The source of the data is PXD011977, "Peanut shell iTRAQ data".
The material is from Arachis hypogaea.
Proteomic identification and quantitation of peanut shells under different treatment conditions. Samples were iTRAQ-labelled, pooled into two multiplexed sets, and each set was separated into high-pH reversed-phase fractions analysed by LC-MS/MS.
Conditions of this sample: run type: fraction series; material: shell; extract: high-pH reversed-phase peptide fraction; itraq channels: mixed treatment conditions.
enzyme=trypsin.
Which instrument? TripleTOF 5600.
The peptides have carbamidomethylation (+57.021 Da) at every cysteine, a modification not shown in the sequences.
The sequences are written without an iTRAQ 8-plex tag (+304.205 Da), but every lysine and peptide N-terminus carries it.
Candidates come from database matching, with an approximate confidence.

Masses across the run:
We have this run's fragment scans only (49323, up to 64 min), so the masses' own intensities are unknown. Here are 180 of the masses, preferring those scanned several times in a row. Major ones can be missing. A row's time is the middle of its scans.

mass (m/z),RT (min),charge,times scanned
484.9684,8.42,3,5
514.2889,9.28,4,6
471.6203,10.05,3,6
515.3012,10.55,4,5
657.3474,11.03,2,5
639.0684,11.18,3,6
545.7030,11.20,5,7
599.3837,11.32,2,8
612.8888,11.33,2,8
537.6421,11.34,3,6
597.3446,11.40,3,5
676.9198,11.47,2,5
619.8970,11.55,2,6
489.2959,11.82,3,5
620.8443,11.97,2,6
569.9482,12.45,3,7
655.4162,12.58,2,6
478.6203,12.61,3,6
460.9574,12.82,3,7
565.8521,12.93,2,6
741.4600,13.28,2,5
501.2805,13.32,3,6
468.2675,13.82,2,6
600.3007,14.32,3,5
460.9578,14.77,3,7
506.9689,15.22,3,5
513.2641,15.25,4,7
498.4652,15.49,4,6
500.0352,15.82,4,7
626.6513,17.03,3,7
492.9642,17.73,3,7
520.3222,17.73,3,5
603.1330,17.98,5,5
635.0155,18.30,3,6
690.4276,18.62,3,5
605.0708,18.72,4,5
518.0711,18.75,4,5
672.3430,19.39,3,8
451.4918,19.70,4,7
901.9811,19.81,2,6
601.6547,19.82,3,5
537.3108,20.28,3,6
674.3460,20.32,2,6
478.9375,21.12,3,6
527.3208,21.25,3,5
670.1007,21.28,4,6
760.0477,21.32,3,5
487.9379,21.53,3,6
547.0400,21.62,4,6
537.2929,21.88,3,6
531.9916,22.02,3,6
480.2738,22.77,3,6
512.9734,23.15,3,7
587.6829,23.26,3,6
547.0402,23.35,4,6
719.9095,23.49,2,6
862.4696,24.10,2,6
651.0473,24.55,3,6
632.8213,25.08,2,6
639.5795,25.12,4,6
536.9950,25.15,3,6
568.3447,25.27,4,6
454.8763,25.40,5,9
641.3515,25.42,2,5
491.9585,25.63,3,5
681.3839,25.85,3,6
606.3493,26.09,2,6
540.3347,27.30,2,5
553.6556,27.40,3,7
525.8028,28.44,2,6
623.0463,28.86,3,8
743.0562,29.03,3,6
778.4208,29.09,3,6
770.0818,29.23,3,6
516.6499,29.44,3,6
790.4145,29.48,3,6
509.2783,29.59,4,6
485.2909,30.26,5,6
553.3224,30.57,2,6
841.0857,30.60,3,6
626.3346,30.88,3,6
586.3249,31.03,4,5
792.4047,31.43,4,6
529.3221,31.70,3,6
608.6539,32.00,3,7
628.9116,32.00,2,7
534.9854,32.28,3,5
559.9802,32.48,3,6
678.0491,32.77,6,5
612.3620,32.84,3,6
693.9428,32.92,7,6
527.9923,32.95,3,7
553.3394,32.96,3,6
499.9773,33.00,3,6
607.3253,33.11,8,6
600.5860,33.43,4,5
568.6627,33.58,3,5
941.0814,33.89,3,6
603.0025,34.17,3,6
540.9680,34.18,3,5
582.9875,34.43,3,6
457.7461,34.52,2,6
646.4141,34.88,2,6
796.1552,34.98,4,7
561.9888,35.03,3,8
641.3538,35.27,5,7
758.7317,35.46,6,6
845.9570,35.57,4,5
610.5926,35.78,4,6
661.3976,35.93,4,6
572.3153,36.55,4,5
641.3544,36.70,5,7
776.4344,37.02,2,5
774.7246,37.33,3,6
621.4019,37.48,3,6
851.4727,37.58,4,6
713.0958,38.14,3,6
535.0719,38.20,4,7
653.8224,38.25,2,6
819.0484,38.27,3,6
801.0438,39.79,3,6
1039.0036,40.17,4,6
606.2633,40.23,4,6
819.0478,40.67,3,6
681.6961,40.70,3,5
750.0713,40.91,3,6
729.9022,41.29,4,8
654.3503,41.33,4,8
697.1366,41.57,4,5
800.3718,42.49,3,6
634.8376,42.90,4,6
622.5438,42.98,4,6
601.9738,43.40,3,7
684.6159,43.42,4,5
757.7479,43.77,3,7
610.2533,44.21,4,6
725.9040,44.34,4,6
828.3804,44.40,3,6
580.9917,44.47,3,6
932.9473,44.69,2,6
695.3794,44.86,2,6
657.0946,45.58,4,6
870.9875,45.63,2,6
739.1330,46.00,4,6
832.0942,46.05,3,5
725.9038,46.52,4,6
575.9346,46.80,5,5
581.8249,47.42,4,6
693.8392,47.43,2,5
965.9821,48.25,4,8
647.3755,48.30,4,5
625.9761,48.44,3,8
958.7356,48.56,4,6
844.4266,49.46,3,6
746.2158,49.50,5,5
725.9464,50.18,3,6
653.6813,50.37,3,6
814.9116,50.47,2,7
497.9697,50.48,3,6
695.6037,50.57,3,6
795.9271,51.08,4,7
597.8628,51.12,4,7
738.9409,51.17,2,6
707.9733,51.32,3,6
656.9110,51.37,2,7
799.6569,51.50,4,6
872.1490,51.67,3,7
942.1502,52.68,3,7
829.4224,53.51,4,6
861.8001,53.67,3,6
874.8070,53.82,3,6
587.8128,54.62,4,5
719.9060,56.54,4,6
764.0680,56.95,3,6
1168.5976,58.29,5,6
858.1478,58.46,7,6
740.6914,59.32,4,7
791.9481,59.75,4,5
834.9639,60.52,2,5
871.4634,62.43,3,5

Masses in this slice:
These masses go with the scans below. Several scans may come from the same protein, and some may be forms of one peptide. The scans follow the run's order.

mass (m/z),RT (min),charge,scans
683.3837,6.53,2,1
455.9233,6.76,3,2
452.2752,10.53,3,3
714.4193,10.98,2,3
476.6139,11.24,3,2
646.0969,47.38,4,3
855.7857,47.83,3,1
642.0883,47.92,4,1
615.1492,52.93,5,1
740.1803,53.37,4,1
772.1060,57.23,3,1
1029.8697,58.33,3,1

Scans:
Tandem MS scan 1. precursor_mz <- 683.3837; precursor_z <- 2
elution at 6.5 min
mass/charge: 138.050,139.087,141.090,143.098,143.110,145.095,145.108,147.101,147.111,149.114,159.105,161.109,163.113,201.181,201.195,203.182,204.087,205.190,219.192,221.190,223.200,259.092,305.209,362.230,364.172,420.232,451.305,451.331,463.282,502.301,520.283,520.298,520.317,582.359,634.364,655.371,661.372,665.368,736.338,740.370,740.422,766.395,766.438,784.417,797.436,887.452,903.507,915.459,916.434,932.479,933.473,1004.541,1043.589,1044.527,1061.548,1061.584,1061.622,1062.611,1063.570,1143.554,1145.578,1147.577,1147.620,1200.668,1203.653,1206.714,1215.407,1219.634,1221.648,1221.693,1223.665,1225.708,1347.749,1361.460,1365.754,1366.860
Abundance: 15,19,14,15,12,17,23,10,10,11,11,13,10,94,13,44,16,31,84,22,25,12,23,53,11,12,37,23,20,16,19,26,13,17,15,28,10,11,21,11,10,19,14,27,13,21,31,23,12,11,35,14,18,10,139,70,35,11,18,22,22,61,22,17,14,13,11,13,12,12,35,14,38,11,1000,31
Peptide: GTGYTMK (strong)
Source protein: Water stress and hypersensitive response domain-containing protein (Ahy_B03g068344, A0A445A9D6)
Ions assigned: b1 (362.230), y5 (903.507), b5 (784.417), b3 (520.298), b6 (915.459), b2 (463.282), b5-H2O (766.395), y2 (582.359), b3-H2O (502.301), y6 (1004.541), b4-H2O (665.368)

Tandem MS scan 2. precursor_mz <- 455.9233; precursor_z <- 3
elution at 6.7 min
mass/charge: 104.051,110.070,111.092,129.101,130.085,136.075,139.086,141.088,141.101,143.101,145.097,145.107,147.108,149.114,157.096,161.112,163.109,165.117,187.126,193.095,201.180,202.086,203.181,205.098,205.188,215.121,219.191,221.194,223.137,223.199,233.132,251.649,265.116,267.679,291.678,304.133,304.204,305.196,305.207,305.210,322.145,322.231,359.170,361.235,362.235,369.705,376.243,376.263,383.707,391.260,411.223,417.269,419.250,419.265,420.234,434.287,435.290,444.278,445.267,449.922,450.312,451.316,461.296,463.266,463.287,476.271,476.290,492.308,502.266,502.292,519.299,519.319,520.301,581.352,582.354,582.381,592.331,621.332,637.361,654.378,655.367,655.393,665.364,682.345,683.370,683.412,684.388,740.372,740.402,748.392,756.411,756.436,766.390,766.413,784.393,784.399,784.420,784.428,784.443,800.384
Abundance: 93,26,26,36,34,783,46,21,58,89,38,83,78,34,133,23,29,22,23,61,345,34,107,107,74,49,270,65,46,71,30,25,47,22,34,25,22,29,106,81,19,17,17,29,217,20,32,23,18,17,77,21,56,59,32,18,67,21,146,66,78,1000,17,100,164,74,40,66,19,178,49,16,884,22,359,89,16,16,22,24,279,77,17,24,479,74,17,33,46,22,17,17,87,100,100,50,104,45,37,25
Same neutral mass as scan 1, at another charge and at about the same time. Shared peaks include scan 1's b1, b2, b3, b5 and y2.
Peptide: GTGYTMK (very strong)
Source protein: Water stress and hypersensitive response domain-containing protein (Ahy_B03g068344, A0A445A9D6)
Ions assigned: y1 (451.316), b3 (520.301), imm(Y) (136.075), b4 (683.370), y2 (582.354), b1 (362.235), b3-H2O (502.292), b2 (463.287), b2-H2O (445.267), b5 (784.420), b5-H2O (766.413), imm(M) (104.051), y3 (683.412), a2 (435.290), prec-H2O+++ (449.922), a3 (492.308), y2++ (291.678), y1-NH3 (434.287), b4-H2O (665.364)

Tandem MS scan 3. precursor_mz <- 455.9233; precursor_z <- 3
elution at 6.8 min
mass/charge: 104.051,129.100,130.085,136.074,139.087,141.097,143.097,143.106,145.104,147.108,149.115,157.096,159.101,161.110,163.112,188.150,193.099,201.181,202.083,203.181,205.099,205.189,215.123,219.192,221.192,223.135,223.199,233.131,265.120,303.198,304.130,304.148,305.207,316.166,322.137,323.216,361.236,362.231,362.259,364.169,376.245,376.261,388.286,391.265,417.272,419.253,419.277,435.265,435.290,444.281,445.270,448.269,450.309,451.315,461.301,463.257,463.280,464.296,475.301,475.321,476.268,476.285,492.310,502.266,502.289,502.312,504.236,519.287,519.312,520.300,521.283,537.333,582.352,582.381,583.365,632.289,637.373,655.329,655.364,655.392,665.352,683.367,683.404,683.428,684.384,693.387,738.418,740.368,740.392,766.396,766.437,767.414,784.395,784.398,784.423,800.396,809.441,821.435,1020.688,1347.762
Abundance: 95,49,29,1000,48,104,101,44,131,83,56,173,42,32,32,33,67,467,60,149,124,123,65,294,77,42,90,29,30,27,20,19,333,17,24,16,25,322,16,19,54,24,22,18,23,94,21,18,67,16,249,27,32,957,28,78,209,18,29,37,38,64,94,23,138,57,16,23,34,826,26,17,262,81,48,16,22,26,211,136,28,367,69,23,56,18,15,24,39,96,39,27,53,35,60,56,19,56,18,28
The same precursor as scan 2 and at about the same time. Shared peaks include that scan's b1, b2, b3, b4, b5, y1, y2 and y3.
Peptide: GTGYTMK (very strong)
Source protein: Water stress and hypersensitive response domain-containing protein (Ahy_B03g068344, A0A445A9D6)
Ions assigned: imm(Y) (136.074), y1 (451.315), b3 (520.300), b4 (683.367), b1 (362.231), y2 (582.352), b2-H2O (445.270), a4 (655.364), b2 (463.280), b3-H2O (502.289), b5-H2O (766.396), imm(M) (104.051), a3 (492.310), y3 (683.404), a2 (435.290), b5 (784.423), b4-H2O (665.352), internal TGY (322.137), internal TGY-H2O (304.130)

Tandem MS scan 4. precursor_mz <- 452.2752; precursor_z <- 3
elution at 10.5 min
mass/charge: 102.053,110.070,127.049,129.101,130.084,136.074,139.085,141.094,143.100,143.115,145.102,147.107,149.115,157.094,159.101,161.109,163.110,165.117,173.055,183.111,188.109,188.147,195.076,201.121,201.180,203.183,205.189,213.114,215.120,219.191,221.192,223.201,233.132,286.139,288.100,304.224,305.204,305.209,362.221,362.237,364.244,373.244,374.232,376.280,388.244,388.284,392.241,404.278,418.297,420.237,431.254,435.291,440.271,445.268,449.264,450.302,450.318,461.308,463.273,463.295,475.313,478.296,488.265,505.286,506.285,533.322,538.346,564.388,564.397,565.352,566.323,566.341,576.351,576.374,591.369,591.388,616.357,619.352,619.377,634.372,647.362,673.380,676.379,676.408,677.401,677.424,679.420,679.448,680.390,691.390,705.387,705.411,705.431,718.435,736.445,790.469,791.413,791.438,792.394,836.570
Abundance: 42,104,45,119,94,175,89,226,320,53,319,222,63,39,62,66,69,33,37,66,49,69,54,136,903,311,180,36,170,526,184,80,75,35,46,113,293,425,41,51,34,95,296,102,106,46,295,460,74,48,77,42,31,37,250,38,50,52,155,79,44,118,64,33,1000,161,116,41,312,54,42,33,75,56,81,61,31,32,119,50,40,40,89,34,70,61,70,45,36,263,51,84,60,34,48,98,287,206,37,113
Peptide: SGGLGDLK (very strong)
Source protein: thioredoxin-dependent peroxiredoxin (Ahy_A06g028677, A0A445CRH1)
Ions assigned: b3 (506.285), cleaved tag (305.209), y2 (564.397), b1 (392.241), b6 (791.413), b2 (449.264), b4 (619.377), a3 (478.296), b5 (676.379), a4 (591.369), b2-H2O (431.254), y3 (679.420), b3-H2O (488.265), y4 (736.445), y6-NH3++ (445.268), internal LGD (286.139), a1 (364.244), y4-H2O (718.435)

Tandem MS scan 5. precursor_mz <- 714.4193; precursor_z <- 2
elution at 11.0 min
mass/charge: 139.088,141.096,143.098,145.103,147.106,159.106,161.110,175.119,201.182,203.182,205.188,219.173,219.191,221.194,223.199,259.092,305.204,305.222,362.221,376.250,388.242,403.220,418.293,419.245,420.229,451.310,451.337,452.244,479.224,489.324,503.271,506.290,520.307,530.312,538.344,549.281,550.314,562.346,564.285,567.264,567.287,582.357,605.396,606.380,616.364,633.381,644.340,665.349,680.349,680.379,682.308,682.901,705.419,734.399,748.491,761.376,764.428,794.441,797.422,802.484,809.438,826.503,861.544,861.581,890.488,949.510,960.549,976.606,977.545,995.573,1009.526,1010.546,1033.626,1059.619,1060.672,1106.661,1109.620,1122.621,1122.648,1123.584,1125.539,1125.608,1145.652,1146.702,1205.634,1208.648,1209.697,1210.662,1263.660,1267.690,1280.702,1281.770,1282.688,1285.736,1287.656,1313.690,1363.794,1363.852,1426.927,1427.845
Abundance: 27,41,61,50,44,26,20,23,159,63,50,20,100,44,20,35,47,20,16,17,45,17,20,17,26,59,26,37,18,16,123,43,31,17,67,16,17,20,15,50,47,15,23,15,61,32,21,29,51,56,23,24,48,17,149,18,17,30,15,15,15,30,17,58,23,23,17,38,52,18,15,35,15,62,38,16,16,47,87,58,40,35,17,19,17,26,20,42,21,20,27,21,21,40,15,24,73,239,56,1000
Peptide: M[Oxidation]DLPISK (strong)
Source protein: Water stress and hypersensitive response domain-containing protein (Ahy_B03g068344, A0A445A9D6)
Ions assigned: y4 (748.491), b2-CH4SO (503.271), y2 (538.344), y1 (451.310), y5 (861.581), b6 (977.545), b3 (680.349), b2 (567.264), prec-H2O++ (705.419), y6 (976.606), b1 (452.244), b5 (890.488)

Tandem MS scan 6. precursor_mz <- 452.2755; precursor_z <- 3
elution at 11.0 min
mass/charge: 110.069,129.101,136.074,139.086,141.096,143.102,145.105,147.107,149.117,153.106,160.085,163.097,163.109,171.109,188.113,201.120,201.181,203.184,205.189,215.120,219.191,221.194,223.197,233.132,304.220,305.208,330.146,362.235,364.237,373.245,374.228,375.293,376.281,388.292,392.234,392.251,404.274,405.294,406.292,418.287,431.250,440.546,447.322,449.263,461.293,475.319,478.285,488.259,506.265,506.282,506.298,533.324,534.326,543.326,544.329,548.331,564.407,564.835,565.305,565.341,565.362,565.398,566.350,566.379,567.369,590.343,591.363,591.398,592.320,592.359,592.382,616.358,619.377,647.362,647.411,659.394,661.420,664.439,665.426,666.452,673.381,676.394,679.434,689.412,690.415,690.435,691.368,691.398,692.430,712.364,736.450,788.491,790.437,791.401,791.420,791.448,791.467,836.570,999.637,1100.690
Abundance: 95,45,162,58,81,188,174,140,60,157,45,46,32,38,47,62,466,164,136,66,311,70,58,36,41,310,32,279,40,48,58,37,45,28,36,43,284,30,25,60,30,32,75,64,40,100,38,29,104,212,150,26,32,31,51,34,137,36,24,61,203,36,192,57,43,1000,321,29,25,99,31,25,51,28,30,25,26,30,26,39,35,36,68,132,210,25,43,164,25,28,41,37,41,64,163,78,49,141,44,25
The same precursor as scan 4 and at about the same time. Recurring here: that scan's b2, b3, b4, b5, b6, y2, y3 and y4.
Peptide: SGGLGDLK (strong)
Source protein: thioredoxin-dependent peroxiredoxin (Ahy_A06g028677, A0A445CRH1)
Ions assigned: b3 (506.282), b6 (791.420), y2 (564.407), y3 (679.434), b2 (449.263), b4 (619.377), b1 (392.251), y4 (736.450), a3 (478.285), b5 (676.394), b2-H2O (431.250), y3-H2O (661.420)

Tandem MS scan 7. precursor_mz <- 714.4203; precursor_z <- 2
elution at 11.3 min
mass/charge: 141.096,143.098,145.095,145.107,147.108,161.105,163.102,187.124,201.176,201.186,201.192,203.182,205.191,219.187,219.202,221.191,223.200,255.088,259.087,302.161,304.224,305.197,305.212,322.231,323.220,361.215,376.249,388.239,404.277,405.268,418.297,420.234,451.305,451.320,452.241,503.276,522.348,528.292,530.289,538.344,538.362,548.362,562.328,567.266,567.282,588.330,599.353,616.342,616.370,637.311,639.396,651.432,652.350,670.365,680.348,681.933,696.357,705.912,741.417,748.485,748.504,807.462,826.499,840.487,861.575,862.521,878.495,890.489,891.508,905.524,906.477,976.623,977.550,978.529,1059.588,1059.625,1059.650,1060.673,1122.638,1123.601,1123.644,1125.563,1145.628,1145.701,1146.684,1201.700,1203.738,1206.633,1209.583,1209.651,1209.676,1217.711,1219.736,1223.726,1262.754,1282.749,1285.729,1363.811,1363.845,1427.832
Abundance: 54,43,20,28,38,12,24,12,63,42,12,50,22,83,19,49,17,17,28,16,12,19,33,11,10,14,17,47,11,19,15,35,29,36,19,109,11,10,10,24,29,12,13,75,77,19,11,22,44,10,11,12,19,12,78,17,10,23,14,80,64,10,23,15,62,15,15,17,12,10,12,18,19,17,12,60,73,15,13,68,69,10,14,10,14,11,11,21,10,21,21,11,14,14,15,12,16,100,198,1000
The same precursor as scan 5 and at about the same time. Shared peaks include scan 5's b1, b3, b5, y1, y2, y4 and y5.
Peptide: M[Oxidation]DLPISK (strong)
Source protein: Water stress and hypersensitive response domain-containing protein (Ahy_B03g068344, A0A445A9D6)
Ions assigned: prec (1427.832), b2-CH4SO (503.276), y4 (748.485), b3 (680.348), b2 (567.282), y5 (861.575), y1 (451.320), cleaved tag (305.212), y2 (538.344), prec-NH3++ (705.912), b5-CH4SO (826.499), b1 (452.241), b5 (890.489), y3 (651.432)

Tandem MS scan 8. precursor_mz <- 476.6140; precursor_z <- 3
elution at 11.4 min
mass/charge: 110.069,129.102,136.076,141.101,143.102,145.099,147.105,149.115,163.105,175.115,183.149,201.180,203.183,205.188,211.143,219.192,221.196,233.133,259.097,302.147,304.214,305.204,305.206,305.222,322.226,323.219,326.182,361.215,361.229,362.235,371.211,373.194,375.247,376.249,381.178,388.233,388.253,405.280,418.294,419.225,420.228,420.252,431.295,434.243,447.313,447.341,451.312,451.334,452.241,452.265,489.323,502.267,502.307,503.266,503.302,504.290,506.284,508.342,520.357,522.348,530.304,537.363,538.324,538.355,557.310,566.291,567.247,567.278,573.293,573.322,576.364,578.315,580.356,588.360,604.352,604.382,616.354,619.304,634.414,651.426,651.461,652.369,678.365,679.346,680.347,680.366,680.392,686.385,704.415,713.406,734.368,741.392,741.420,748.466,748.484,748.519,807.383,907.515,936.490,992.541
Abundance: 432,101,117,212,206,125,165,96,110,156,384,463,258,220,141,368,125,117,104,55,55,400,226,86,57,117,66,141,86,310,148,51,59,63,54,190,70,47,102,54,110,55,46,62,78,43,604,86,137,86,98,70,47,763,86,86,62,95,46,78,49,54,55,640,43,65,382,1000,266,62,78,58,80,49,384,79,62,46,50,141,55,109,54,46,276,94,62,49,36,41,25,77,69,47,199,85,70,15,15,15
Same neutral mass as scan 5, at another charge and at about the same time. The peaks in common include scan 5's b1, b2, y1, y2 and y4.
Peptide: M[Oxidation]DLPISK (very strong)
Source protein: Water stress and hypersensitive response domain-containing protein (Ahy_B03g068344, A0A445A9D6)
Ions assigned: b2 (567.278), y2 (538.355), y1 (451.312), y4 (748.484), y3 (651.426), b1 (452.241), a3 (652.369), b3 (680.366), y3-NH3 (634.414), y5++ (431.295)

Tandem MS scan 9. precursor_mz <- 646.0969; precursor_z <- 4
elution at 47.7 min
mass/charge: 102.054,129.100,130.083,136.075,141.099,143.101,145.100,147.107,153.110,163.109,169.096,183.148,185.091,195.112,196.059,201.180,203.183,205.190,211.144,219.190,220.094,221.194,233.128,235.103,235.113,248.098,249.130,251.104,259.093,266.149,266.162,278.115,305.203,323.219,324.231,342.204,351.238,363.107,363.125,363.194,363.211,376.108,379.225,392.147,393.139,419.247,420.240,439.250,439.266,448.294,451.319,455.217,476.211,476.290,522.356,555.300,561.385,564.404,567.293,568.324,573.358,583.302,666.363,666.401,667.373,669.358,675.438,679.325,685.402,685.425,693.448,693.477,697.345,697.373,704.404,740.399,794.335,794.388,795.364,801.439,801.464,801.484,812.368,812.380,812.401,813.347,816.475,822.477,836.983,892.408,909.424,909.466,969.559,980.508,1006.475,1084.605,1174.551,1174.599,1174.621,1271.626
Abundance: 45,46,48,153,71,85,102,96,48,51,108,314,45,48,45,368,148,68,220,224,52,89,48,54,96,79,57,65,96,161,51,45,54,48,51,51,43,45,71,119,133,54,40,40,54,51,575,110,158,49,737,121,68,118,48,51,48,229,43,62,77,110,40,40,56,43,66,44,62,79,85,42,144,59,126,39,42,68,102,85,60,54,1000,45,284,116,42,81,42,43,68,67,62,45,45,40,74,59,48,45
Peptide: DYNDPPPAPLIDFEELK (very strong)
Source protein: Aquaporin (Ahy_A08g039306, A0A445BVX6)
Ions assigned: b4 (812.368), y1 (451.319), b1 (420.240), y2 (564.404), internal PPA (266.149), imm(Y) (136.075), b3 (697.345), y9++ (704.404), internal PPAPL (476.290), b2 (583.302), y3 (693.448), y4 (822.477), b8 (1174.551), b5 (909.424), y3-H2O (675.438), y5 (969.559), internal YND (393.139), internal LID (342.204), a2 (555.300), imm(E) (102.054), b9 (1271.626), b6 (1006.475), b3-H2O (679.325), a3 (669.358), b5-NH3 (892.408), y12++ (836.983), internal DFE (392.147)

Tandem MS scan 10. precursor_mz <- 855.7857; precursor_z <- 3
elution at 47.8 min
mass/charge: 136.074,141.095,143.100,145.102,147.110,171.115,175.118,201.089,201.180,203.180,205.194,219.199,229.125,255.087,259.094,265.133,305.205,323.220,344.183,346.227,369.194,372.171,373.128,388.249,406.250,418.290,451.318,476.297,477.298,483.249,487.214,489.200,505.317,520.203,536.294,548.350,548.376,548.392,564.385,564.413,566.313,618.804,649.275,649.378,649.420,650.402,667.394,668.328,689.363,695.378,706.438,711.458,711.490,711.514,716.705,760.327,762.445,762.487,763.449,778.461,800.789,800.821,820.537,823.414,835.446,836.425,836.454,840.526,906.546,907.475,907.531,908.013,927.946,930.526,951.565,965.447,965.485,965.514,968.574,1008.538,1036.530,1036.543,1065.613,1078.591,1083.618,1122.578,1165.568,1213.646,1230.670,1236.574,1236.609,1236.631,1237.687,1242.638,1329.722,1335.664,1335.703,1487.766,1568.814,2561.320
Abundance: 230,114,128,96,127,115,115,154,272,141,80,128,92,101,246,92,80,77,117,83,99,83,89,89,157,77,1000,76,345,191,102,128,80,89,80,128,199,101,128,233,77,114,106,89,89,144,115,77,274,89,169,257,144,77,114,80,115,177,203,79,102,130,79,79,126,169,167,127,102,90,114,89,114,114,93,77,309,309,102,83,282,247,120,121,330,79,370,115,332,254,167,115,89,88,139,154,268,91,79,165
Peptide: TAPDFEAEAVFDQEFIK (very strong)
Source protein: thioredoxin-dependent peroxiredoxin (Ahy_A06g028677, A0A445CRH1)
Ions assigned: y1 (451.318), b8 (1165.568), b2 (477.298), y7 (1230.670), y6 (1083.618), b6 (965.485), b7 (1036.530), y3 (711.458), y2 (564.413), b5 (836.454), b9 (1236.609), b10 (1335.664), y8 (1329.722), internal PDFE (489.200), y4 (840.526), y7-NH3 (1213.646), y5 (968.574), internal FDQE (520.203), a7 (1008.538)

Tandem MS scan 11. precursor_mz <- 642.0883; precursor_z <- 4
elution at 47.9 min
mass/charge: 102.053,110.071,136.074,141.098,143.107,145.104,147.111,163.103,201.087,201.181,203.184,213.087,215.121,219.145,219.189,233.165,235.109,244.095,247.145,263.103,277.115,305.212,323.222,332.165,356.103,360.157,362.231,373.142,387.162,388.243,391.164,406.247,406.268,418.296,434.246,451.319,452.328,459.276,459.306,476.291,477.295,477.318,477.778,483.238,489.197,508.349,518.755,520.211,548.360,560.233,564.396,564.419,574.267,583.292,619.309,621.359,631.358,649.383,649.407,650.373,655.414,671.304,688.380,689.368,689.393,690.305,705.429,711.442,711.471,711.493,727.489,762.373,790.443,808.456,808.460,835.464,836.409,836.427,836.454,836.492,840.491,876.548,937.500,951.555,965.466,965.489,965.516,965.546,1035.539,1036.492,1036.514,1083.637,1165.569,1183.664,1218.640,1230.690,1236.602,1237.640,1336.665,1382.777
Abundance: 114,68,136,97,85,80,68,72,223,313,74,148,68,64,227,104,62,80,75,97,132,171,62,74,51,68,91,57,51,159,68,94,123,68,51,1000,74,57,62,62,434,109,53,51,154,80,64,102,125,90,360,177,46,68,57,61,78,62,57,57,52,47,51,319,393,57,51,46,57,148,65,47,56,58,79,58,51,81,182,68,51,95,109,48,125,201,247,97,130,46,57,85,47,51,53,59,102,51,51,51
The same neutral mass as scan 10, in a different charge state and at about the same time. Shared peaks include scan 10's b5, b6, b7, b8, b9, y1, y3 and y7.
Peptide: TAPDFEAEAVFDQEFIK (very strong)
Source protein: thioredoxin-dependent peroxiredoxin (Ahy_A06g028677, A0A445CRH1)
Ions assigned: y1 (451.319), b2 (477.295), y2 (564.396), b4 (689.368), b6 (965.489), b5 (836.454), cleaved tag (305.212), internal PDFE (489.197), b1 (406.268), a6 (937.500), b9 (1236.602), internal PDFEA (560.233), internal FDQ (391.164), internal PDF (360.157), y7 (1230.690), a5 (808.456), y3 (711.471), b7 (1036.514), y9-H2O (1382.777), y5-NH3 (951.555), b8 (1165.569)

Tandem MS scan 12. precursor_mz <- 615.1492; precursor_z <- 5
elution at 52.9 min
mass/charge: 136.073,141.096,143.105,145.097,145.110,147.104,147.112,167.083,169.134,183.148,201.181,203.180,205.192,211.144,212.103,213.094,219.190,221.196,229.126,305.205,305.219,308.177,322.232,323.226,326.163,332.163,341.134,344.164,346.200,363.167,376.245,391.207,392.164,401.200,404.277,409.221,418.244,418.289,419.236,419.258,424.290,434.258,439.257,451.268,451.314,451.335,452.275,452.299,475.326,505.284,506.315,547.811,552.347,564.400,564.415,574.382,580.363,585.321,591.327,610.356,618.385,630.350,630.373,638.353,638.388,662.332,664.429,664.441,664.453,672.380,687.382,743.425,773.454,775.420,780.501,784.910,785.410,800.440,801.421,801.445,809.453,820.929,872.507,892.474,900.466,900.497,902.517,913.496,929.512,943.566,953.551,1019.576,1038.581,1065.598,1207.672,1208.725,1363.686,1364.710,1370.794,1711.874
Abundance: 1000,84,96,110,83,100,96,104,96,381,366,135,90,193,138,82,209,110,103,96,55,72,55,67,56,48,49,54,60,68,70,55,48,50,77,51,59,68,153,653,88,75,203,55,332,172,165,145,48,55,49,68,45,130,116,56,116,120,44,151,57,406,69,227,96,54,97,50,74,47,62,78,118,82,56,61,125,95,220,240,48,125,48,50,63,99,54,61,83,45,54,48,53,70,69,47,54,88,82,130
Peptide: NPNPVPIPLIDINYLVESDGRK (strong)
Source protein: Water stress and hypersensitive response domain-containing protein (Ahy_B03g068344, A0A445A9D6)
Ions assigned: imm(Y) (136.073), b1 (419.258), b3 (630.350), y1 (451.314), internal PLID (439.257), y8 (1207.672), y7++ (547.811), y13++ (913.496), y3 (664.441), b5-NH3 (809.453), b7-NH3 (1019.576)

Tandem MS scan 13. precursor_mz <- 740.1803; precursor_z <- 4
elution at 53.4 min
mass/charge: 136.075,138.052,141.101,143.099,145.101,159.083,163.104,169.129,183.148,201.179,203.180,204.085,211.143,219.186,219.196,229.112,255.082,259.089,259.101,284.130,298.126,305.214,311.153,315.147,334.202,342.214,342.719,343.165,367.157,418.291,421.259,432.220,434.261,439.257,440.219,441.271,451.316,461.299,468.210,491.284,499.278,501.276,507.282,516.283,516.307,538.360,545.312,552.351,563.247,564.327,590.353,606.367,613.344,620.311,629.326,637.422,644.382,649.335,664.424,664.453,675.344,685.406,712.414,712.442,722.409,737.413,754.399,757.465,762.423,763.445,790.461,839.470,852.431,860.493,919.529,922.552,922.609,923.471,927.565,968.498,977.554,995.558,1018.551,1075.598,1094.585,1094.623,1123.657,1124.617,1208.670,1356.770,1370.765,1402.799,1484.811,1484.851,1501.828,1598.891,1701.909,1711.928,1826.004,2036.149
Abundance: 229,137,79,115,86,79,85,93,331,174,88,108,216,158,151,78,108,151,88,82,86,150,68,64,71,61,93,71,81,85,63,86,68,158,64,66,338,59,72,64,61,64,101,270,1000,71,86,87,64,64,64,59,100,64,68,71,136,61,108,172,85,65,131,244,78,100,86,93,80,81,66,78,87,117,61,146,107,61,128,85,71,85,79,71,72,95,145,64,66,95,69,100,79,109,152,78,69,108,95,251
Peptide: PNPVPIPLIDINYLVESDGRK (very strong)
Source protein: Water stress and hypersensitive response domain-containing protein (Ahy_B03g068344, A0A445A9D6)
Ions assigned: b2 (516.307), y1 (451.316), y15 (2036.149), b4 (712.442), imm(Y) (136.075), y3 (664.453), internal PLID (439.257), cleaved tag (305.214), b6 (922.552), y17++ (1123.657), y7 (1094.623), y13 (1826.004), y6 (995.558), y15++ (1018.551), y10 (1484.811), internal DIN (343.165), y6-H2O (977.554), y9 (1370.765), y11-H2O++ (790.461), b2-NH3 (499.278)

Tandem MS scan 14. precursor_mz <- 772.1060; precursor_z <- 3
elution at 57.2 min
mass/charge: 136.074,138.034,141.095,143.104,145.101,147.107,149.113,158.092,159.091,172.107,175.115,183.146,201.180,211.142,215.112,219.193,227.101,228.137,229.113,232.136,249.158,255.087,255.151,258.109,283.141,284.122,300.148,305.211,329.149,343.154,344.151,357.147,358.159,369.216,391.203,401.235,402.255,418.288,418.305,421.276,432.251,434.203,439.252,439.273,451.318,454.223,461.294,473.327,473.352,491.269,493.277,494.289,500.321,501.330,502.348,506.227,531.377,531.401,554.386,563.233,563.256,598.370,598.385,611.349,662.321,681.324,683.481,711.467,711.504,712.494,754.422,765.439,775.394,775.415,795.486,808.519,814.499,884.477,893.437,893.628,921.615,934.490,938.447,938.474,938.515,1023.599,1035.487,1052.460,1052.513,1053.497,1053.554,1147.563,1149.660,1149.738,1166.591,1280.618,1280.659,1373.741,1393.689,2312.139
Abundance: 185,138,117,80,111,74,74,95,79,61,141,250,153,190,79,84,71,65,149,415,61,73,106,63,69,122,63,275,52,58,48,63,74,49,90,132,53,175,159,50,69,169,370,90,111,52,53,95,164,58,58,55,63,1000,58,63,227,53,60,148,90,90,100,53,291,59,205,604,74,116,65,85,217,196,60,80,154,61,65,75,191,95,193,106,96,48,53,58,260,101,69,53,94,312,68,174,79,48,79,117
Peptide: PVPIPLIDINYLVESDGR (very strong)
Source protein: Water stress and hypersensitive response domain-containing protein (Ahy_B03g068344, A0A445A9D6)
Ions assigned: b2 (501.330), b4 (711.467), y2 (232.136), internal PLID (439.252), b8 (1149.738), y6 (662.321), cleaved tag (305.211), y9 (1052.513), y7 (775.394), y8 (938.447), b6 (921.615), imm(Y) (136.074), y11 (1280.618), y4 (434.203), y5 (563.233), b3 (598.385), y1-NH3 (158.092), b5 (808.519), y2-NH3 (215.112), y12 (1393.689), internal DINY (506.227), y10-H2O (1147.563), y9-NH3 (1035.487)

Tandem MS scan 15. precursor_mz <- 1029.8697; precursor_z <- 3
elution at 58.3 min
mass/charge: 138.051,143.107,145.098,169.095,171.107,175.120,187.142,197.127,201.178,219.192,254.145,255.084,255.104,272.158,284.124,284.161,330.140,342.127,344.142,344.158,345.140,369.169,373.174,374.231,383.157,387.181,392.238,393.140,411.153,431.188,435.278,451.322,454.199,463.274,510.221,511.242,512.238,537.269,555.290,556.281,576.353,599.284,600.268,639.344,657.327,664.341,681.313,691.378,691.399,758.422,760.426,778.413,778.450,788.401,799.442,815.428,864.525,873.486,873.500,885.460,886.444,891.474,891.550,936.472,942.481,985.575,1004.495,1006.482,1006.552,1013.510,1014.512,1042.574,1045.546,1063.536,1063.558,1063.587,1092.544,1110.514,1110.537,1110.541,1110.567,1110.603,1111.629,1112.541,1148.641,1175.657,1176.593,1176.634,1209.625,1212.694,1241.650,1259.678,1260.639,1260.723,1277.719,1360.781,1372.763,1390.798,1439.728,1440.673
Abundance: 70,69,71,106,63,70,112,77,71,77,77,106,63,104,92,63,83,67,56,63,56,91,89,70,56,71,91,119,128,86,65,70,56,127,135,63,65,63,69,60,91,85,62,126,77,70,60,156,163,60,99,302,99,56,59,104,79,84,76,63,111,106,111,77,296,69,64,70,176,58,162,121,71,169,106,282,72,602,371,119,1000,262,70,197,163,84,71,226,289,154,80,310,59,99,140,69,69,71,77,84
Peptide: SALDSIDGITIGSLDDVPAGPMTSFFR picked at isotope +1 (very strong)
Source protein: DUF1995 domain-containing protein (Ahy_B09g094620, A0A444XBZ5)
Ions assigned: b10-H2O (1259.678), b5 (778.413), y11 (1209.625), b9 (1176.634), b7 (1006.552), b4 (691.399), a9 (1148.641), b2 (463.274), y10 (1110.541), b8 (1063.558), internal GIT (272.158), b5-H2O (760.426), b1 (392.238), internal SIDG (373.174), y5 (657.327), b6-H2O (873.500), y10-H2O (1092.544), b8-H2O (1045.546), b11 (1390.798), y1 (175.120), b11-H2O (1372.763), y4 (556.281)

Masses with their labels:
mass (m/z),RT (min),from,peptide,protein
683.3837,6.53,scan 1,GTGYTMK,Water stress and hypersensitive response domain-containing protein (A0A445A9D6)
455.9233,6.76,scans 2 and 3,GTGYTMK,Water stress and hypersensitive response domain-containing protein (A0A445A9D6)
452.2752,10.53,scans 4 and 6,SGGLGDLK,thioredoxin-dependent peroxiredoxin (A0A445CRH1)
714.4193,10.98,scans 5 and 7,M[Oxidation]DLPISK,Water stress and hypersensitive response domain-containing protein (A0A445A9D6)
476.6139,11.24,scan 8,M[Oxidation]DLPISK,Water stress and hypersensitive response domain-containing protein (A0A445A9D6)
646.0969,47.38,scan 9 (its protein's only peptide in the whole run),DYNDPPPAPLIDFEELK,Aquaporin (A0A445BVX6) (rests on one peptide)
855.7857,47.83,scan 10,TAPDFEAEAVFDQEFIK,thioredoxin-dependent peroxiredoxin (A0A445CRH1)
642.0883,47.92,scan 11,TAPDFEAEAVFDQEFIK,thioredoxin-dependent peroxiredoxin (A0A445CRH1)
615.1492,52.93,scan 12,NPNPVPIPLIDINYLVESDGRK,Water stress and hypersensitive response domain-containing protein (A0A445A9D6)
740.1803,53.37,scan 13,PNPVPIPLIDINYLVESDGRK,Water stress and hypersensitive response domain-containing protein (A0A445A9D6)
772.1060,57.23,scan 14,PVPIPLIDINYLVESDGR,Water stress and hypersensitive response domain-containing protein (A0A445A9D6)
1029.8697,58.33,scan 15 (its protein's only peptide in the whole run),SALDSIDGITIGSLDDVPAGPMTSFFR picked at isotope +1,DUF1995 domain-containing protein (A0A444XBZ5) (rests on one peptide)

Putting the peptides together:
- Scans 1, 2, 3, 5, 7, 8, 12, 13 and 14: 5 peptides of Water stress and hypersensitive response domain-containing protein (Ahy_B03g068344, A0A445A9D6). These scans cover residues 83-104, 273-279 and 291-297 of its 323 residues.
- Scans 4, 6, 10 and 11: 2 peptides of thioredoxin-dependent peroxiredoxin (Ahy_A06g028677, A0A445CRH1). These scans cover residues 79-95 and 162-169 of its 267 residues.